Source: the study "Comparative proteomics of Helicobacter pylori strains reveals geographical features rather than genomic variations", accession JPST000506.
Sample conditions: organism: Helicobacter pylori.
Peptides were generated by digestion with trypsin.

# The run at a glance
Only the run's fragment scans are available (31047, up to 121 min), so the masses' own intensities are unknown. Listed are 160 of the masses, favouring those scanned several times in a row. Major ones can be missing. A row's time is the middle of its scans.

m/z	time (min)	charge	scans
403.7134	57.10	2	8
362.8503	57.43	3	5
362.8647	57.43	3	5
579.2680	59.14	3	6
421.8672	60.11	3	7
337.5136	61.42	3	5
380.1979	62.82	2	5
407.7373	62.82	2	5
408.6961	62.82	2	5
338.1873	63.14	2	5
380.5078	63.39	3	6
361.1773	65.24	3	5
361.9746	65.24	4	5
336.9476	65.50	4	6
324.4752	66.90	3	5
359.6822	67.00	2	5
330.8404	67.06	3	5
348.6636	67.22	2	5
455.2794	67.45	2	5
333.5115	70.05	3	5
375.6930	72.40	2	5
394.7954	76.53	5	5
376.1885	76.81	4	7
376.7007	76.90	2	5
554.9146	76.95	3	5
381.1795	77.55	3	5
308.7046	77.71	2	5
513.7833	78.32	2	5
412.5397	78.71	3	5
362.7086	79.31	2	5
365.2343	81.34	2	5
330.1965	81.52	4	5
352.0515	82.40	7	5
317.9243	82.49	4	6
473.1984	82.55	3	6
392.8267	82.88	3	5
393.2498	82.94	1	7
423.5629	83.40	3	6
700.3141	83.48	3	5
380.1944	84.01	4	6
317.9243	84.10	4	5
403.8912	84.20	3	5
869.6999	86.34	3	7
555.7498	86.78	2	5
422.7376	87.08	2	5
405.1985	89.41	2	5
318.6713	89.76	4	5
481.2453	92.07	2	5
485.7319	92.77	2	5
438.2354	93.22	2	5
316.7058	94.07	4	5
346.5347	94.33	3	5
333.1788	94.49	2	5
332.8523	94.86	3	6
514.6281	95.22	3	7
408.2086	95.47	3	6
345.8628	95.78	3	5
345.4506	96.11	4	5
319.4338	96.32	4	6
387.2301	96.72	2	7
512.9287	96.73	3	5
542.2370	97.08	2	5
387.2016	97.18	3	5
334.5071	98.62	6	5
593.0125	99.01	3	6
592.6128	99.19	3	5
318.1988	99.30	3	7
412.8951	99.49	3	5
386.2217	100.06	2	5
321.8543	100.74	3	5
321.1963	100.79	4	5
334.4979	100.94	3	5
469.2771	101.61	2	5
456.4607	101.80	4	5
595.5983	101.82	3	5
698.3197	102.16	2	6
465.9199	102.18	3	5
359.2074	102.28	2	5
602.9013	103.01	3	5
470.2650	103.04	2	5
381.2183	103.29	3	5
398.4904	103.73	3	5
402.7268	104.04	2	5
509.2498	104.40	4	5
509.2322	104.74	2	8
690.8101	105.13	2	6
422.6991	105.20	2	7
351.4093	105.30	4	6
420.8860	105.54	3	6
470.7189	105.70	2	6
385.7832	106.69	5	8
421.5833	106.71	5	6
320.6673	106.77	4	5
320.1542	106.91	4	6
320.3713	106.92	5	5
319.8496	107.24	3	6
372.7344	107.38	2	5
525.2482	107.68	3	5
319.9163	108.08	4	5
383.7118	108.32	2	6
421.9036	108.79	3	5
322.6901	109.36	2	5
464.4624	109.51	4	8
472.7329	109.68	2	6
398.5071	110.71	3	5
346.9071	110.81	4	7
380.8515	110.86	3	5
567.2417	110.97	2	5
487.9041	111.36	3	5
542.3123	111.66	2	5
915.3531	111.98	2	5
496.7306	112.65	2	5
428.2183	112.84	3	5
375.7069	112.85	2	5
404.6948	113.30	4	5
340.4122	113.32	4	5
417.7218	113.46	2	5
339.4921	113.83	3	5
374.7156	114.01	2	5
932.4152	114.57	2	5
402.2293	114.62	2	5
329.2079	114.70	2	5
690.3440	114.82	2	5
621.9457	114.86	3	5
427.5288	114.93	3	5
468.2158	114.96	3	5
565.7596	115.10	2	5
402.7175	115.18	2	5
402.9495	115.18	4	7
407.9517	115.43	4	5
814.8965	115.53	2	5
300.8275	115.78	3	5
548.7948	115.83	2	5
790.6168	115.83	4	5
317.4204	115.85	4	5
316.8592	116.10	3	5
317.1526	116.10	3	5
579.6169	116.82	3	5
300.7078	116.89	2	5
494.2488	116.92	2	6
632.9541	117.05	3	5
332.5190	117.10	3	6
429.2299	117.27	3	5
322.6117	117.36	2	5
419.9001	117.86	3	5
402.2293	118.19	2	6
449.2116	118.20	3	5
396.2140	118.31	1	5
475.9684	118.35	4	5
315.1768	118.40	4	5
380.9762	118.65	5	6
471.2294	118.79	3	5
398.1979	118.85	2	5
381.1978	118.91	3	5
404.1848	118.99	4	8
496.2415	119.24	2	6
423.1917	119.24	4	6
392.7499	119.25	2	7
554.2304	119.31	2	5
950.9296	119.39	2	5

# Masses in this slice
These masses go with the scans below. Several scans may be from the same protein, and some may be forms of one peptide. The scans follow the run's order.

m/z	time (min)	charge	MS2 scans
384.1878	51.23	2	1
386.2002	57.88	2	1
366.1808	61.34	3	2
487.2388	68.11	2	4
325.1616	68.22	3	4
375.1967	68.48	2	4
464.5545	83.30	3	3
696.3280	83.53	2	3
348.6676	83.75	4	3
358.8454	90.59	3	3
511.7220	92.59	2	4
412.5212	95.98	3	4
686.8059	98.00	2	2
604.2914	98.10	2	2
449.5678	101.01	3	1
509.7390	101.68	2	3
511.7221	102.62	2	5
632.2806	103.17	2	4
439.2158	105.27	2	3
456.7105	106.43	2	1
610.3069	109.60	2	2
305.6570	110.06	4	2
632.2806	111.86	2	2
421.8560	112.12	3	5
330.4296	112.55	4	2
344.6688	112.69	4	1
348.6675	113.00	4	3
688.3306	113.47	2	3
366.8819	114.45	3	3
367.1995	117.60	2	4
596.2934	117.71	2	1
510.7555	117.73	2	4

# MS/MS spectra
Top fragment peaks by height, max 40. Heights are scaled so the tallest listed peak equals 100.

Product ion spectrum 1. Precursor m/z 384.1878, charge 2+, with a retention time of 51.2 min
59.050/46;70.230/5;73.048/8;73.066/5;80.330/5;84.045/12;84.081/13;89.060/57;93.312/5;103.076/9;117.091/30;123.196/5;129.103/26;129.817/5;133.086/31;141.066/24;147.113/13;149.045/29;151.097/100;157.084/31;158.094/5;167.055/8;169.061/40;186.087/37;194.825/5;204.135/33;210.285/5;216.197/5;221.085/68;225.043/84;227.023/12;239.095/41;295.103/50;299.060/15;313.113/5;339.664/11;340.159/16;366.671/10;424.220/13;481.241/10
Peptide: ANTGGYGK (prob. 0.99)
Marked peaks:
m/z 169.061: b2-17
m/z 186.087: b2
m/z 204.135: y2
m/z 129.103: y1-18
m/z 340.159: y7-17(2+)
m/z 424.220: y4
m/z 84.081: imm K-17
m/z 147.113: y1
m/z 339.664: y7-18(2+)
m/z 481.241: y5
m/z 158.094: a2

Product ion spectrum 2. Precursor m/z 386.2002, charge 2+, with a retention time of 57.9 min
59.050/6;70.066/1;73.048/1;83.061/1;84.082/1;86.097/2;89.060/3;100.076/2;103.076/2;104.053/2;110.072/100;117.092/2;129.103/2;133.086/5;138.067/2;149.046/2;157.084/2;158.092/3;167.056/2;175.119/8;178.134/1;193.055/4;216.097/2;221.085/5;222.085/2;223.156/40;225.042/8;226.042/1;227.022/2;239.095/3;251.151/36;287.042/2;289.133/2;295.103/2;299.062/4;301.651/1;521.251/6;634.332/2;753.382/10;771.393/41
Peptide: no confident match

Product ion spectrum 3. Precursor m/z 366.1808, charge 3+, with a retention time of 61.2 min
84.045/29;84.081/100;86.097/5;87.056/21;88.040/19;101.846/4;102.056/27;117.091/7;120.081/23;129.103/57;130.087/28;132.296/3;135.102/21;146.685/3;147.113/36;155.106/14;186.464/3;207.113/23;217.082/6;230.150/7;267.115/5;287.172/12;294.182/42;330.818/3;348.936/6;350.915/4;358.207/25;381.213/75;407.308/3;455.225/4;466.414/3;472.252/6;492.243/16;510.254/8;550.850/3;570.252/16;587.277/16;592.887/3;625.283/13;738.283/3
Peptide: KTGANDESFK (prob. 0.99)
Marked peaks:
m/z 84.081: imm K-17
m/z 381.213: y3
m/z 129.103: y1-18
m/z 294.182: y2
m/z 147.113: y1
m/z 84.045: imm E-18
m/z 130.087: y1-17
m/z 102.056: imm E
m/z 358.207: b4
m/z 120.081: imm F
m/z 87.056: imm N
m/z 88.040: imm D
m/z 570.252: b6-17
m/z 587.277: b6
m/z 492.243: y4-18
m/z 625.283: y5
m/z 287.172: b3
m/z 510.254: y4
m/z 230.150: b2
m/z 472.252: b5
m/z 217.082: internal-ES
m/z 455.225: b5-17

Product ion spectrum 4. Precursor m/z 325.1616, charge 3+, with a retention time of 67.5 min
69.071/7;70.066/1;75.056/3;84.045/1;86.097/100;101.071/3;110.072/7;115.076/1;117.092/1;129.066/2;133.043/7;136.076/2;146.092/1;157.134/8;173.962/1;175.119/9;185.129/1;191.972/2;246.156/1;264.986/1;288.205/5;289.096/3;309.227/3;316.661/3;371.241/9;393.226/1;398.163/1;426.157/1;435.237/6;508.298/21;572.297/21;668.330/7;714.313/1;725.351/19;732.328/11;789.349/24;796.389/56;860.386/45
Peptide: IAGC[Carbamidomethyl]HM[Oxidation]IR (prob. 0.99)
Marked peaks:
m/z 86.097: imm L/I
m/z 796.389: y7-64
m/z 860.386: y7
m/z 789.349: y6
m/z 508.298: y4-64
m/z 572.297: y4
m/z 725.351: y6-64
m/z 732.328: y5
m/z 175.119: y1
m/z 371.241: y3-64
m/z 157.134: a2
m/z 668.330: y5-64
m/z 110.072: imm H
m/z 133.043: imm C(cam)
m/z 435.237: y3
m/z 288.205: y2
m/z 101.071: internal-AG-28
m/z 289.096: internal-AGC[Carbamidomethyl]
m/z 129.066: internal-AG
m/z 185.129: b2
m/z 426.157: internal-AGC[Carbamidomethyl]H

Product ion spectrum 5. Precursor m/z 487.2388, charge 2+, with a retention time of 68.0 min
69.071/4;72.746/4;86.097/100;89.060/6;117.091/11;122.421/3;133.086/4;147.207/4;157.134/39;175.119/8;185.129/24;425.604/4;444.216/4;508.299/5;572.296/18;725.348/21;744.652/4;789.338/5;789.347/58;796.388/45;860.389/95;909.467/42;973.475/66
The same neutral mass as scan 4, at another charge. The peaks in common include scan 4's b2, y1, y4, y6 and y7.
Peptide: IAGC[Carbamidomethyl]HM[Oxidation]IR (prob. 0.99)
Marked peaks:
m/z 86.097: imm L/I
m/z 860.389: y7
m/z 973.475: precursor
m/z 789.347: y6
m/z 796.388: y7-64
m/z 157.134: a2
m/z 185.129: b2
m/z 725.348: y6-64
m/z 572.296: y4
m/z 175.119: y1
m/z 508.299: y4-64

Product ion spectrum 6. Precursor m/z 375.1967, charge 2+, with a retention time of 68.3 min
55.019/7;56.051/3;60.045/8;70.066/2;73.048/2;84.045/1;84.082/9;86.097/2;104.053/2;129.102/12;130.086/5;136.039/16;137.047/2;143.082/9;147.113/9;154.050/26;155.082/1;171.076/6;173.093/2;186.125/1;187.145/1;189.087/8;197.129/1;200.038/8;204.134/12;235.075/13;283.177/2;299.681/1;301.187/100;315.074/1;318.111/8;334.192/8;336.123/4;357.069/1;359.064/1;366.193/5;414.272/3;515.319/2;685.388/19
Peptide: SM[Oxidation]TIPGK (prob. 0.99)
Marked peaks:
m/z 301.187: y3
m/z 235.075: b2
m/z 204.134: y2
m/z 129.102: y1-18
m/z 147.113: y1
m/z 84.082: imm K-17
m/z 318.111: b3-18
m/z 60.045: a1
m/z 171.076: b2-64
m/z 366.193: precursor-18(2+)
m/z 130.086: y1-17
m/z 336.123: b3
m/z 414.272: y4
m/z 104.053: imm M
m/z 86.097: imm L/I
m/z 70.066: imm P
m/z 283.177: y3-18
m/z 515.319: y5
m/z 186.125: y2-18
m/z 155.082: internal-PG

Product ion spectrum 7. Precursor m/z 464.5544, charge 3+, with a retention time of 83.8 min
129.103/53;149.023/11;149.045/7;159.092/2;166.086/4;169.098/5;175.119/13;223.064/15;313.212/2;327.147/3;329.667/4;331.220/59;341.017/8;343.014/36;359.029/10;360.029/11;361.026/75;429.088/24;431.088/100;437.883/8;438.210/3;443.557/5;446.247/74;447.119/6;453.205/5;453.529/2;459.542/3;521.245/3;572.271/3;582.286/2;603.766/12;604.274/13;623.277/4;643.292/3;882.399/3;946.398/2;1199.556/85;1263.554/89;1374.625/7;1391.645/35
Peptide: KGTWM[Oxidation]NPDDRR (prob. 0.99)
Marked peaks:
m/z 1263.554: y10
m/z 1199.556: y10-64
m/z 446.247: y3
m/z 331.220: y2
m/z 1391.645: precursor
m/z 175.119: y1
m/z 603.766: y9(2+)
m/z 169.098: b2-17
m/z 623.277: y10-18(2+)
m/z 329.667: y5(2+)
m/z 159.092: imm W

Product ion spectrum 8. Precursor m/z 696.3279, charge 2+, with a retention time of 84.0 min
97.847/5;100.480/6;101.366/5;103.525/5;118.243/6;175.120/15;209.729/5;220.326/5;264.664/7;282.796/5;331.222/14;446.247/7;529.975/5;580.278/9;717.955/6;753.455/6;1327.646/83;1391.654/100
Same neutral mass as scan 7, in a different charge state and at about the same time. Shared peaks include scan 7's y1, y2 and y3.
Peptide: KGTWM[Oxidation]NPDDRR (prob. 0.90)
Marked peaks:
m/z 1391.654: precursor
m/z 175.120: y1
m/z 331.222: y2
m/z 446.247: y3

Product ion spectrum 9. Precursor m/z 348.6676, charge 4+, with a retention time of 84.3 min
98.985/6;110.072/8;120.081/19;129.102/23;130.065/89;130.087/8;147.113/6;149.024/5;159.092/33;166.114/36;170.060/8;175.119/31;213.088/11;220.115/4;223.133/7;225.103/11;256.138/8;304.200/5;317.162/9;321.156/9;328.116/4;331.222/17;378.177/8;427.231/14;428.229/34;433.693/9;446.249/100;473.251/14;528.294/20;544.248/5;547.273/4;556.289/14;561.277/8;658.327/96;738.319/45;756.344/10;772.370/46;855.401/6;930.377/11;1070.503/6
The same neutral mass as scan 8, at another charge and at about the same time. Shared peaks include scan 8's y1, y2 and y3.
Peptide: KGTWM[Oxidation]NPDDRR (prob. 0.99)
Marked peaks:
m/z 446.249: y3
m/z 658.327: y5
m/z 772.370: y6
m/z 166.114: y2(2+)
m/z 159.092: imm W
m/z 175.119: y1
m/z 331.222: y2
m/z 556.289: b5-64
m/z 473.251: b4
m/z 213.088: internal-PD
m/z 321.156: y5-17(2+)
m/z 561.277: y4
m/z 378.177: y6-17(2+)
m/z 544.248: y4-17
m/z 328.116: internal-PDD
m/z 220.115: y5(3+)

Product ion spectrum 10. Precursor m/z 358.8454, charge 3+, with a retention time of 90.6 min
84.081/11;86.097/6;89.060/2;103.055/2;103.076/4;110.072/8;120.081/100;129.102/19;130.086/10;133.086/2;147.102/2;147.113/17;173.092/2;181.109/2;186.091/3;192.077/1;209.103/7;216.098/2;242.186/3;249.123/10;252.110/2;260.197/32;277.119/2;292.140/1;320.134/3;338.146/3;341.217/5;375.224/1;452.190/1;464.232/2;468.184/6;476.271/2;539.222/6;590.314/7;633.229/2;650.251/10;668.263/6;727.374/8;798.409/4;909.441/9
Peptide: FEAHNTDLK (prob. 0.99)
Marked peaks:
m/z 120.081: imm F
m/z 260.197: y2
m/z 129.102: y1-18
m/z 147.113: y1
m/z 84.081: imm K-17
m/z 130.086: y1-17
m/z 249.123: a2
m/z 909.441: y8-18
m/z 110.072: imm H
m/z 727.374: y6
m/z 590.314: y5
m/z 209.103: internal-AH
m/z 468.184: internal-HNTD
m/z 86.097: imm L/I
m/z 798.409: y7
m/z 242.186: y2-18
m/z 320.134: internal-EAH-18
m/z 338.146: internal-EAH
m/z 181.109: internal-AH-28
m/z 252.110: internal-HN
m/z 277.119: b2
m/z 216.098: internal-NT
m/z 476.271: y4
m/z 464.232: y8(2+)
m/z 452.190: internal-EAHN
m/z 375.224: y3

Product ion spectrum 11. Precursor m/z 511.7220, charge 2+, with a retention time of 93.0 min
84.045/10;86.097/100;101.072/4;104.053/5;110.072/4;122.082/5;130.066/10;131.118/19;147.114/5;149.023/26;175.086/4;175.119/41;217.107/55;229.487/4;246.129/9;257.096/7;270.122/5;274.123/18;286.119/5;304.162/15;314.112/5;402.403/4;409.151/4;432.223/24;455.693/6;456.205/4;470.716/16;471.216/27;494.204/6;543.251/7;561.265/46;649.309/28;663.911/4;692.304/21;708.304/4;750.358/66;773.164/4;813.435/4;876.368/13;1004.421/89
Peptide: QWM[Oxidation]EQER (prob. 0.50); alternatively QW[Oxidation]MEQER (prob. 0.45)
Marked peaks for the first candidate:
m/z 561.265: y4
m/z 175.119: y1
m/z 432.223: y3
m/z 304.162: y2
m/z 876.368: y6-18
m/z 84.045: imm E-18
m/z 543.251: y4-18
m/z 104.053: imm M
m/z 101.072: a1
m/z 708.304: y5

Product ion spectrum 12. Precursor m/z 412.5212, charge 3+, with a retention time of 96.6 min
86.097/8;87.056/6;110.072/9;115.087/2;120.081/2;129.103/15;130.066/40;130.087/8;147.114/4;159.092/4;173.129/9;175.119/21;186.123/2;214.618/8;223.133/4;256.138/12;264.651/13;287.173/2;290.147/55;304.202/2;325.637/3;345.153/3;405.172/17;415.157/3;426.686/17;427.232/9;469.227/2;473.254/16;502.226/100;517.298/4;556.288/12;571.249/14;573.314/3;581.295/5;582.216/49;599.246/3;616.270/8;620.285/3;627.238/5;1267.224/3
Compared with scan 9, this peptide measures about 156.10 Da lighter. Shared peaks include that scan's b4 and y1. Moved by the same mass: that scan's y3 to 290.147 (y2 here), y4 to 405.172 (y3 here), y5 to 502.226 (y4 here), y6 to 616.270 (y5 here).
Peptide: KGTWM[Oxidation]NPDDR (prob. 0.99)
Marked peaks:
m/z 502.226: y4
m/z 290.147: y2
m/z 175.119: y1
m/z 405.172: y3
m/z 473.254: b4
m/z 556.288: b5-64
m/z 616.270: y5
m/z 87.056: imm N
m/z 159.092: imm W
m/z 620.285: b5
m/z 599.246: y5-17
m/z 186.123: b2
m/z 287.173: b3

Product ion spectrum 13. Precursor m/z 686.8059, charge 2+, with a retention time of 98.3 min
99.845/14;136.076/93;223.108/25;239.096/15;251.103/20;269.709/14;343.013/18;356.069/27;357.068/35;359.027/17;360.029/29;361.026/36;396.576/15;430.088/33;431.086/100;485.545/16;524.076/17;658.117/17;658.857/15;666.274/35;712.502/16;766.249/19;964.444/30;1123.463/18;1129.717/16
Peptide: YSGTGGAIM[Oxidation]QEDK (prob. 0.90)
Marked peaks:
m/z 136.076: imm Y
m/z 666.274: y5
m/z 964.444: y9
m/z 223.108: a2
m/z 251.103: b2

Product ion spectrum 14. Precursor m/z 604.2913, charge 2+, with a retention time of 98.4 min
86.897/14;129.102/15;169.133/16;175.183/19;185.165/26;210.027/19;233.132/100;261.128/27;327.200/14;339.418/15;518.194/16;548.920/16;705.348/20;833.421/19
Peptide: M[Oxidation]INQSSELNR (prob. 0.90)
Marked peaks:
m/z 233.132: a2
m/z 261.128: b2
m/z 705.348: y6
m/z 833.421: y7

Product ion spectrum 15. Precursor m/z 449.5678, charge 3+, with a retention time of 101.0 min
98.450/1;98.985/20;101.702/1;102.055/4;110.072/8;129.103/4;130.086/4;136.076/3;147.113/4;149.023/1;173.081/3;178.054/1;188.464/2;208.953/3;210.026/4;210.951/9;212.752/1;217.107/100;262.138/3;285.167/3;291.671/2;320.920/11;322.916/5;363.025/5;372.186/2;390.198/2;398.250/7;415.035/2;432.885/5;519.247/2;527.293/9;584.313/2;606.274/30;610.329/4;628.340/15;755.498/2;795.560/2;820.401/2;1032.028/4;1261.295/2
Peptide: RQIETLSEQDK (prob. 0.99)
Marked peaks:
m/z 606.274: y5
m/z 628.340: b5
m/z 527.293: b4
m/z 398.250: b3
m/z 610.329: b5-18
m/z 130.086: y1-17
m/z 147.113: y1
m/z 102.055: imm E
m/z 129.103: y1-18
m/z 285.167: b2
m/z 262.138: y2
m/z 820.401: y7
m/z 372.186: y3-18
m/z 390.198: y3

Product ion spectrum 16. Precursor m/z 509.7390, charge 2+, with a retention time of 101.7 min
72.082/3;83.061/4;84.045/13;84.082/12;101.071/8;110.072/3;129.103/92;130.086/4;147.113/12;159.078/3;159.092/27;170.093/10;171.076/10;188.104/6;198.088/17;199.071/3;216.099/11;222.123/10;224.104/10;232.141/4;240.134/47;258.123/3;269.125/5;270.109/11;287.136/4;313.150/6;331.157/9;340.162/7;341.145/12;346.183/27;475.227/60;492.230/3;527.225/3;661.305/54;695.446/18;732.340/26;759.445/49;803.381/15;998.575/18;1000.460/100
Peptide: QSAAWENGR (prob. 0.99)
Marked peaks:
m/z 475.227: y4
m/z 661.305: y5
m/z 159.092: imm W
m/z 346.183: y3
m/z 732.340: y6
m/z 198.088: b2-18
m/z 803.381: y7
m/z 84.045: imm E-18
m/z 341.145: b4-17
m/z 216.099: b2
m/z 270.109: b3-17
m/z 331.157: y5(2+)
m/z 101.071: a1
m/z 340.162: b4-18
m/z 188.104: a2
m/z 269.125: b3-18
m/z 287.136: b3
m/z 232.141: y2
m/z 527.225: b5-17
m/z 258.123: internal-AW
m/z 159.078: internal-SA
m/z 199.071: b2-17

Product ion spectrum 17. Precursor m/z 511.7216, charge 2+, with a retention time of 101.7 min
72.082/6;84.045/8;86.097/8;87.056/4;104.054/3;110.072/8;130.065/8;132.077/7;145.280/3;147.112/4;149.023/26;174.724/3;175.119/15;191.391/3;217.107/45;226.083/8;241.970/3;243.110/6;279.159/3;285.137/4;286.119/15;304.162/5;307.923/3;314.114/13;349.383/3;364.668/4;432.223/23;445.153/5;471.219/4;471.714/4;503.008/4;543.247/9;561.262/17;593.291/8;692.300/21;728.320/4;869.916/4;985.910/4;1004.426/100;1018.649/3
Peptide: QW[Oxidation]MEQER (prob. 0.95)
Marked peaks:
m/z 432.223: y3
m/z 692.300: y5
m/z 561.262: y4
m/z 175.119: y1
m/z 314.114: b2-17
m/z 543.247: y4-18
m/z 84.045: imm E-18
m/z 304.162: y2
m/z 445.153: b3-17
m/z 104.054: imm M

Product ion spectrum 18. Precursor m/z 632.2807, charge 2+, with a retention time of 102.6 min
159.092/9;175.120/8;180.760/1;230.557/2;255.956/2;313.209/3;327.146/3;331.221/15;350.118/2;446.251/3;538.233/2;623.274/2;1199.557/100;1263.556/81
Compared with scan 8, the neutral mass is about 128.09 Da lighter. Recurring here: scan 8's y1, y2 and y3.
Peptide: GTWM[Oxidation]NPDDRR (prob. 0.90)
Marked peaks:
m/z 1263.556: precursor
m/z 331.221: y2
m/z 159.092: imm W
m/z 175.120: y1
m/z 446.251: y3
m/z 327.146: b3-18
m/z 313.209: y2-18
m/z 623.274: precursor-18(2+)

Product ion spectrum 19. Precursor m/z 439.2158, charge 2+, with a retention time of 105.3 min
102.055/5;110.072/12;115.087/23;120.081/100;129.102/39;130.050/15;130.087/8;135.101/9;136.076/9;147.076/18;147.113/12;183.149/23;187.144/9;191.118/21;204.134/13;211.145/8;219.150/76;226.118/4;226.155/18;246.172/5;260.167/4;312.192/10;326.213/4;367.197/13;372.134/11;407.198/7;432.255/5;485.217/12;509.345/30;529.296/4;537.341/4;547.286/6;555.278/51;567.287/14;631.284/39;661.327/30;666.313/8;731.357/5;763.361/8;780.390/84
Peptide: FVSHM[Oxidation]LQ (prob. 0.90)
Marked peaks:
m/z 120.081: imm F
m/z 219.150: a2
m/z 631.284: y5
m/z 147.076: y1
m/z 130.050: y1-17
m/z 567.287: y5-64
m/z 110.072: imm H
m/z 485.217: internal-SHM[Oxidation]L
m/z 372.134: internal-SHM[Oxidation]
m/z 407.198: y3
m/z 731.357: b6

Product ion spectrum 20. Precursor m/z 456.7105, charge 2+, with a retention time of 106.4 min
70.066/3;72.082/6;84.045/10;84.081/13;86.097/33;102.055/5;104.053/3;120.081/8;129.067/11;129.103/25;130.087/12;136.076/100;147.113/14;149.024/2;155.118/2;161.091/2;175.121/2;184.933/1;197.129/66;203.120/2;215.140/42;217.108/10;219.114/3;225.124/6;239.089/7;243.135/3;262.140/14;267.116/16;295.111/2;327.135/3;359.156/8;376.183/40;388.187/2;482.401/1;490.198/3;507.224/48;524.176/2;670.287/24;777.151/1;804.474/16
Peptide: EIYMNDK (prob. 0.99)
Marked peaks:
m/z 136.076: imm Y
m/z 507.224: y4
m/z 215.140: a2
m/z 376.183: y3
m/z 86.097: imm L/I
m/z 129.103: y1-18
m/z 670.287: y5
m/z 267.116: internal-YM-28
m/z 262.140: y2
m/z 147.113: y1
m/z 84.081: imm K-17
m/z 130.087: y1-17
m/z 84.045: imm E-18
m/z 359.156: y3-17
m/z 225.124: b2-18
m/z 102.055: a1
m/z 490.198: y4-17
m/z 104.053: imm M
m/z 243.135: b2
m/z 327.135: y5-17(2+)
m/z 388.187: b3-18
m/z 295.111: internal-YM

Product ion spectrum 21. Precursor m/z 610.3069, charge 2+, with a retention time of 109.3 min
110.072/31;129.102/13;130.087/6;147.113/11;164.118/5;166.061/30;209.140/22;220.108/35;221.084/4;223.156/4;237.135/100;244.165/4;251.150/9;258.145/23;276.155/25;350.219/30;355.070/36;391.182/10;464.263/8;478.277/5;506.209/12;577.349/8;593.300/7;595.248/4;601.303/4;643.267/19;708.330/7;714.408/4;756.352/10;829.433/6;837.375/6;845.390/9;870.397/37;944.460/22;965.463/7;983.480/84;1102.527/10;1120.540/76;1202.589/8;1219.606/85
Peptide: VHLNLHDDEK (prob. 0.99)
Marked peaks:
m/z 237.135: b2
m/z 1219.606: precursor
m/z 983.480: y8
m/z 1120.540: y9
m/z 870.397: y7
m/z 110.072: imm H
m/z 350.219: b3
m/z 276.155: y2
m/z 258.145: y2-18
m/z 944.460: b8
m/z 209.140: a2
m/z 643.267: y5
m/z 129.102: y1-18
m/z 506.209: y4
m/z 147.113: y1
m/z 756.352: y6
m/z 1102.527: y9-18
m/z 391.182: y3
m/z 251.150: internal-HL
m/z 577.349: b5
m/z 464.263: b4
m/z 965.463: y8-18
m/z 130.087: y1-17
m/z 829.433: b7
m/z 478.277: internal-HLNL
m/z 601.303: precursor-18(2+)
m/z 223.156: internal-HL-28
m/z 714.408: b6

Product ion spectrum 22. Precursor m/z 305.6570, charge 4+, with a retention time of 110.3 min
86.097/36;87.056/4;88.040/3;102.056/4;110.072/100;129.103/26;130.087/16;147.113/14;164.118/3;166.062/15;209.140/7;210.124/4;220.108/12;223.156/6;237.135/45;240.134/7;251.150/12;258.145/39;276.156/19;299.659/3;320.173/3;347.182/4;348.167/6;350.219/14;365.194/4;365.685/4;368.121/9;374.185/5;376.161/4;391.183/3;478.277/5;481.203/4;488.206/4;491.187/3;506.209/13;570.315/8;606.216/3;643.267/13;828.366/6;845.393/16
The same neutral mass as scan 21, in a different charge state. Shared peaks include scan 21's b2, b3, y1, y2, y3, y4 and y5.
Peptide: VHLNLHDDEK (prob. 0.99)
Marked peaks:
m/z 110.072: imm H
m/z 237.135: b2
m/z 258.145: y2-18
m/z 86.097: imm L/I
m/z 129.103: y1-18
m/z 276.156: y2
m/z 130.087: y1-17
m/z 147.113: y1
m/z 350.219: b3
m/z 506.209: y4
m/z 643.267: y5
m/z 251.150: internal-HL
m/z 368.121: internal-HDD
m/z 209.140: a2
m/z 223.156: internal-HL-28
m/z 478.277: internal-HLNL
m/z 374.185: y9(3+)
m/z 87.056: imm N
m/z 365.194: internal-HLN
m/z 481.203: internal-LHDD
m/z 102.056: imm E
m/z 88.040: imm D
m/z 391.183: y3

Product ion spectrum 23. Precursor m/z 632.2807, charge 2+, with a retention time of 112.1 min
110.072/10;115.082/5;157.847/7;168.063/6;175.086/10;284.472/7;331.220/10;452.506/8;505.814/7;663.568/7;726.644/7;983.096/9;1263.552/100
Peptide: GTWM[Oxidation]NPDDRR (prob. 0.60)
Marked peaks:
m/z 1263.552: precursor
m/z 331.220: y2

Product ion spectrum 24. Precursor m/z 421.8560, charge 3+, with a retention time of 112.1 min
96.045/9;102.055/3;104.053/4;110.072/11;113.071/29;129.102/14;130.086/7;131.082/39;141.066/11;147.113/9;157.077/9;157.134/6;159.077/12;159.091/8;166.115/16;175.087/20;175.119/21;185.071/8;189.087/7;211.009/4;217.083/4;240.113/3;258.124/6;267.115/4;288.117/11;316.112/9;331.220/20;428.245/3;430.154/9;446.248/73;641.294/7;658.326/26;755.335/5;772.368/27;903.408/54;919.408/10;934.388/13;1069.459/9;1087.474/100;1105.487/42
Same neutral mass as scan 18, at another charge, but 10 min later. Recurring here: scan 18's y1, y2 and y3.
Peptide: GTWM[Oxidation]NPDDRR (prob. 0.95)
Marked peaks:
m/z 1087.474: y8-18
m/z 446.248: y3
m/z 1105.487: y8
m/z 131.082: a2
m/z 772.368: y6
m/z 658.326: y5
m/z 175.119: y1
m/z 331.220: y2
m/z 166.115: y2(2+)
m/z 159.077: b2
m/z 141.066: b2-18
m/z 919.408: y7
m/z 159.091: imm W
m/z 641.294: y5-17
m/z 755.335: y6-17
m/z 104.053: imm M

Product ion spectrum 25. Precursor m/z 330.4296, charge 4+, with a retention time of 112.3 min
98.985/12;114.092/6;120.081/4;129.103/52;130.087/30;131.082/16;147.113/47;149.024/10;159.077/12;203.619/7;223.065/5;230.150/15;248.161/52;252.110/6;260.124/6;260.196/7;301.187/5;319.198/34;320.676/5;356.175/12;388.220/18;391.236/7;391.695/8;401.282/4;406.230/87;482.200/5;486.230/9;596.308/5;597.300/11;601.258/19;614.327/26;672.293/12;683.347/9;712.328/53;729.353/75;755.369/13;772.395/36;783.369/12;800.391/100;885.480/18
Peptide: KDRVDDALSATK (prob. 0.99)
Marked peaks:
m/z 800.391: b7
m/z 406.230: y4
m/z 729.353: b6
m/z 712.328: b6-17
m/z 129.103: y1-18
m/z 248.161: y2
m/z 147.113: y1
m/z 772.395: a7
m/z 319.198: y3
m/z 130.087: y1-17
m/z 614.327: b5
m/z 388.220: y4-18
m/z 131.082: internal-SA-28
m/z 230.150: y2-18
m/z 159.077: internal-SA
m/z 356.175: b6-18(2+)
m/z 783.369: b7-17
m/z 597.300: b5-17
m/z 486.230: internal-DRVD
m/z 391.695: b7-18(2+)
m/z 203.619: y4(2+)
m/z 260.124: internal-SAT
m/z 301.187: y3-18

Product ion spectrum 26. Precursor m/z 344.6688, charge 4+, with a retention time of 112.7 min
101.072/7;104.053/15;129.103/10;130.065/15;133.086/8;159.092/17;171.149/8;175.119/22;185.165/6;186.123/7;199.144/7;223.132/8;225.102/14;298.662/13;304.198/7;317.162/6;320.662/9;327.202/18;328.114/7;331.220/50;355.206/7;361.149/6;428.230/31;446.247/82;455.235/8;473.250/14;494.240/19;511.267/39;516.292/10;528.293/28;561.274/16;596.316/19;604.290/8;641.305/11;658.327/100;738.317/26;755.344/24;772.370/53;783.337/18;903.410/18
Against scan 8, the neutral mass is about 16.00 Da lighter. The peaks in common include that scan's y1, y2 and y3.
Peptide: KGTWMNPDDRR (prob. 0.99)
Marked peaks:
m/z 658.327: y5
m/z 446.247: y3
m/z 772.370: y6
m/z 331.220: y2
m/z 755.344: y6-17
m/z 175.119: y1
m/z 903.410: y7
m/z 159.092: imm W
m/z 561.274: y4
m/z 104.053: imm M
m/z 473.250: b4
m/z 641.305: y5-17
m/z 320.662: y5-18(2+)
m/z 455.235: b4-18
m/z 604.290: b5
m/z 328.114: internal-PDD
m/z 186.123: b2

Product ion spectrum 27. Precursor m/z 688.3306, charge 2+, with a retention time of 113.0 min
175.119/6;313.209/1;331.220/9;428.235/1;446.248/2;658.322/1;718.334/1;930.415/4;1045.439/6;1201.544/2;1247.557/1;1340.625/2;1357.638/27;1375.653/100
Same neutral mass as scan 26, in a different charge state and at about the same time. Recurring here: that scan's y1, y2, y3 and y5.
Peptide: KGTWMNPDDRR (prob. 0.99)
Marked peaks:
m/z 1375.653: precursor
m/z 331.220: y2
m/z 175.119: y1
m/z 1045.439: b9
m/z 930.415: b8
m/z 446.248: y3
m/z 1201.544: b10
m/z 313.209: y2-18
m/z 658.322: y5
m/z 1247.557: y10
m/z 718.334: b6
m/z 428.235: y3-18

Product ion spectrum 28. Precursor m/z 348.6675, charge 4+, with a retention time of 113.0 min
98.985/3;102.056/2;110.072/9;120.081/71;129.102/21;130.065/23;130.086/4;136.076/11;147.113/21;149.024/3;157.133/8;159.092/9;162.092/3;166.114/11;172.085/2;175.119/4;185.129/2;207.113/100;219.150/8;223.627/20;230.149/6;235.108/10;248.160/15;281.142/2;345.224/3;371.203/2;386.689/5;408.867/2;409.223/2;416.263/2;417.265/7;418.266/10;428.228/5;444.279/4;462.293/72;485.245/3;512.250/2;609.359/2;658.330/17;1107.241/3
Same precursor as scan 9, but 29 min later. The peaks in common include that scan's y1, y2(2+) and y5.
Peptide: KGTWM[Oxidation]NPDDRR (prob. 0.90)
Marked peaks:
m/z 223.627: y3(2+)
m/z 658.330: y5
m/z 166.114: y2(2+)
m/z 159.092: imm W
m/z 386.689: y6(2+)
m/z 175.119: y1
m/z 281.142: y4(2+)

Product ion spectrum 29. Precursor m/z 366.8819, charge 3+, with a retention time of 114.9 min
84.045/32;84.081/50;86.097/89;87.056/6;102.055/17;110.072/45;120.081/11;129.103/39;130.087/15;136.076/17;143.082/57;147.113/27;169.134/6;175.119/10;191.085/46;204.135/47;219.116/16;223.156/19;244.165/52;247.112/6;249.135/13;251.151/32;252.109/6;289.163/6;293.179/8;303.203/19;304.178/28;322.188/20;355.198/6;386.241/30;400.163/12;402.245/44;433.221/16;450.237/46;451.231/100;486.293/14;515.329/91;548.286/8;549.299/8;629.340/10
Peptide: KHYAILEPK (prob. 0.45); alternatively KHYALLEPK (prob. 0.45)
Marked peaks for the first candidate:
m/z 86.097: imm L/I
m/z 244.165: y2
m/z 84.081: imm K-17
m/z 110.072: imm H
m/z 129.103: y1-18
m/z 84.045: imm E-18
m/z 147.113: y1
m/z 102.055: imm E
m/z 136.076: imm Y
m/z 130.087: y1-17
m/z 486.293: y4
m/z 249.135: b2-17
m/z 355.198: y3-18
Apparently also in the isolation window: HLAEPVM[Oxidation]VGK [z=3] - y2 204.135, b2 251.151, y3 303.203, b3 322.188, y4 450.237, b4 451.231, b5 548.286

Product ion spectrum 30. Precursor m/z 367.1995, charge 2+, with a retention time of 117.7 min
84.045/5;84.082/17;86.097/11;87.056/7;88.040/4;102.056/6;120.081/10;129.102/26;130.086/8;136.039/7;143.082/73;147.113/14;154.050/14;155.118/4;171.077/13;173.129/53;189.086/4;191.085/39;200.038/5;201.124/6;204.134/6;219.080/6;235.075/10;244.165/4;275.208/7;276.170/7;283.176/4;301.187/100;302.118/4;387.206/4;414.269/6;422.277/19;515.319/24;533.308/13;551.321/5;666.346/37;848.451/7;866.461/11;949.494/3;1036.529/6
Against scan 6, this peptide measures about 15.99 Da lighter. The peaks in common include that scan's y1, y2, y3, y4 and y5. Moved by the same mass: scan 6's b2 to 219.080.
Peptide: SMTIPGK (prob. 0.99)
Marked peaks:
m/z 301.187: y3
m/z 191.085: a2
m/z 129.102: y1-18
m/z 515.319: y5
m/z 84.082: imm K-17
m/z 147.113: y1
m/z 86.097: imm L/I
m/z 130.086: y1-17
m/z 219.080: b2
m/z 414.269: y4
m/z 204.134: y2
m/z 302.118: b3-18
m/z 283.176: y3-18
Apparently also in the isolation window: SM[Oxidation]SIDEFKK [z=3] - b2 235.075, y2 275.208, y3 422.277, y4 551.321, y5 666.346, y7 866.461

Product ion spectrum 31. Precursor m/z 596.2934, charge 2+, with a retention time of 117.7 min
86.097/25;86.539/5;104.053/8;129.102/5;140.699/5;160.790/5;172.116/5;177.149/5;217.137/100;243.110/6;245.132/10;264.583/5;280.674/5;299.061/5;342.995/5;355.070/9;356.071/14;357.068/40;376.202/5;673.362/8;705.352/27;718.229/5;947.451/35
Peptide: MINQSSELNR (prob. 0.60)
Marked peaks:
m/z 217.137: a2
m/z 947.451: y8
m/z 705.352: y6
m/z 86.097: imm L/I
m/z 245.132: b2
m/z 104.053: imm M
m/z 243.110: internal-NQ

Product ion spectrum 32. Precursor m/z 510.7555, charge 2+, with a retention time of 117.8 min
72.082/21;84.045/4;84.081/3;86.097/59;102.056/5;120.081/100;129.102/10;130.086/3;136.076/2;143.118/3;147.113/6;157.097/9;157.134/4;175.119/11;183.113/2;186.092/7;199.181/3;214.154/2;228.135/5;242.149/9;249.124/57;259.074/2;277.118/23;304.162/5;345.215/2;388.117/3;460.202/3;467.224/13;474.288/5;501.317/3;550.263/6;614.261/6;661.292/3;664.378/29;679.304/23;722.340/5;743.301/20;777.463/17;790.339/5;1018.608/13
Peptide: VGAASEVEMK (prob. 0.90)
Marked peaks:
m/z 72.082: imm V
m/z 129.102: a2
m/z 157.097: b2
m/z 147.113: y1
m/z 722.340: y6
m/z 102.056: imm E
m/z 228.135: b3
m/z 84.045: imm E-18
m/z 130.086: y1-17
m/z 84.081: imm K-17
Apparently also in the isolation window: AGIIYRPTK [z=2] - b3 242.149, y3 345.215, y4 501.317, y5 664.378, y6 777.463

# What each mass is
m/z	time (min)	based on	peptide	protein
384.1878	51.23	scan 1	ANTGGYGK	Acetone carboxylase subunit alpha (A0A293S2I2)
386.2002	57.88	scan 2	not assigned	-
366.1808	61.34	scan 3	KTGANDESFK	Acetone carboxylase subunit alpha (A0A293S2I2)
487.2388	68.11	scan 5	IAGC[Carbamidomethyl]HM[Oxidation]IR	Acetone carboxylase subunit alpha (A0A293S2I2)
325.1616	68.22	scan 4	IAGC[Carbamidomethyl]HM[Oxidation]IR	Acetone carboxylase subunit alpha (A0A293S2I2)
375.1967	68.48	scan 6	SM[Oxidation]TIPGK	Acetone carboxylase subunit alpha (A0A293S2I2)
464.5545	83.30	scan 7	KGTWM[Oxidation]NPDDRR	Acetone carboxylase subunit alpha (A0A293S2I2)
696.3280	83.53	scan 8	KGTWM[Oxidation]NPDDRR	Acetone carboxylase subunit alpha (A0A293S2I2)
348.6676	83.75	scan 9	KGTWM[Oxidation]NPDDRR	Acetone carboxylase subunit alpha (A0A293S2I2)
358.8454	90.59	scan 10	FEAHNTDLK	Acetone carboxylase subunit alpha (A0A293S2I2)
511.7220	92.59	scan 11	QWM[Oxidation]EQER (site uncertain)	Acetone carboxylase subunit alpha (A0A293S2I2)
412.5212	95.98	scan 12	KGTWM[Oxidation]NPDDR	Acetone carboxylase subunit alpha (A0A293S2I2)
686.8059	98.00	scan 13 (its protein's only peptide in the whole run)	YSGTGGAIM[Oxidation]QEDK	glmU (rests on one peptide)
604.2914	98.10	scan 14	M[Oxidation]INQSSELNR	HP_1042
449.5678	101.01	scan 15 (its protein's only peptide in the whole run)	RQIETLSEQDK	a variant or close relative of Heme chaperone HemW (A0AB37UYU3) (rests on one peptide)
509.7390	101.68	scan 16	QSAAWENGR	gatB
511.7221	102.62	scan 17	QW[Oxidation]MEQER	Acetone carboxylase subunit alpha (A0A293S2I2)
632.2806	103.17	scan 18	GTWM[Oxidation]NPDDRR	Acetone carboxylase subunit alpha (A0A293S2I2)
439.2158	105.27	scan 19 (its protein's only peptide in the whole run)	FVSHM[Oxidation]LQ	ygiC (rests on one peptide)
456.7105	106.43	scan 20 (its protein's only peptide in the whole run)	EIYMNDK	lolA (rests on one peptide)
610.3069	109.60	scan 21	VHLNLHDDEK	groEL
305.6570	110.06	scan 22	VHLNLHDDEK	groEL
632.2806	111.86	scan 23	GTWM[Oxidation]NPDDRR (uncertain)	Acetone carboxylase subunit alpha (A0A293S2I2), if the peptide is right
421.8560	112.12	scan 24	GTWM[Oxidation]NPDDRR	Acetone carboxylase subunit alpha (A0A293S2I2)
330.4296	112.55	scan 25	KDRVDDALSATK	groEL
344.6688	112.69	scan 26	KGTWMNPDDRR	Acetone carboxylase subunit alpha (A0A293S2I2)
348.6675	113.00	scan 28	KGTWM[Oxidation]NPDDRR	Acetone carboxylase subunit alpha (A0A293S2I2)
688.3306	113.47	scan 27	KGTWMNPDDRR	Acetone carboxylase subunit alpha (A0A293S2I2)
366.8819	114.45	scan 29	KHYAILEPK (I or L uncertain)	HP_1042
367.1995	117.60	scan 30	SMTIPGK	Acetone carboxylase subunit alpha (A0A293S2I2)
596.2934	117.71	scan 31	MINQSSELNR (uncertain)	HP_1042, if the peptide is right
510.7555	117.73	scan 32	VGAASEVEMK	groEL

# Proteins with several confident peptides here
- Scans 1, 3, 4, 5, 6, 7, 8, 9, 10, 11, 12, 17, 18, 24, 26, 27, 28 and 30: 9 peptides of Acetone carboxylase subunit alpha (B0X64_08135, A0A293S2I2). These scans cover residues 192-201, 225-232, 268-274, 371-381, 493-500, 547-555 and 684-690 of its 765 residues. Scan 23 may belong here too.
- Scans 14 and 29: 2 peptides of 3',5'-cyclic-nucleotide phosphodiesterase (HP_1042, O25683). These scans cover residues 128-136 and 170-179 of its 348 residues. Scan 31 may belong here too.
- Scans 21, 22, 25 and 32: 3 peptides of Chaperonin GroEL (groEL, P42383). These scans cover residues 380-389, 392-403 and 425-434 of its 546 residues.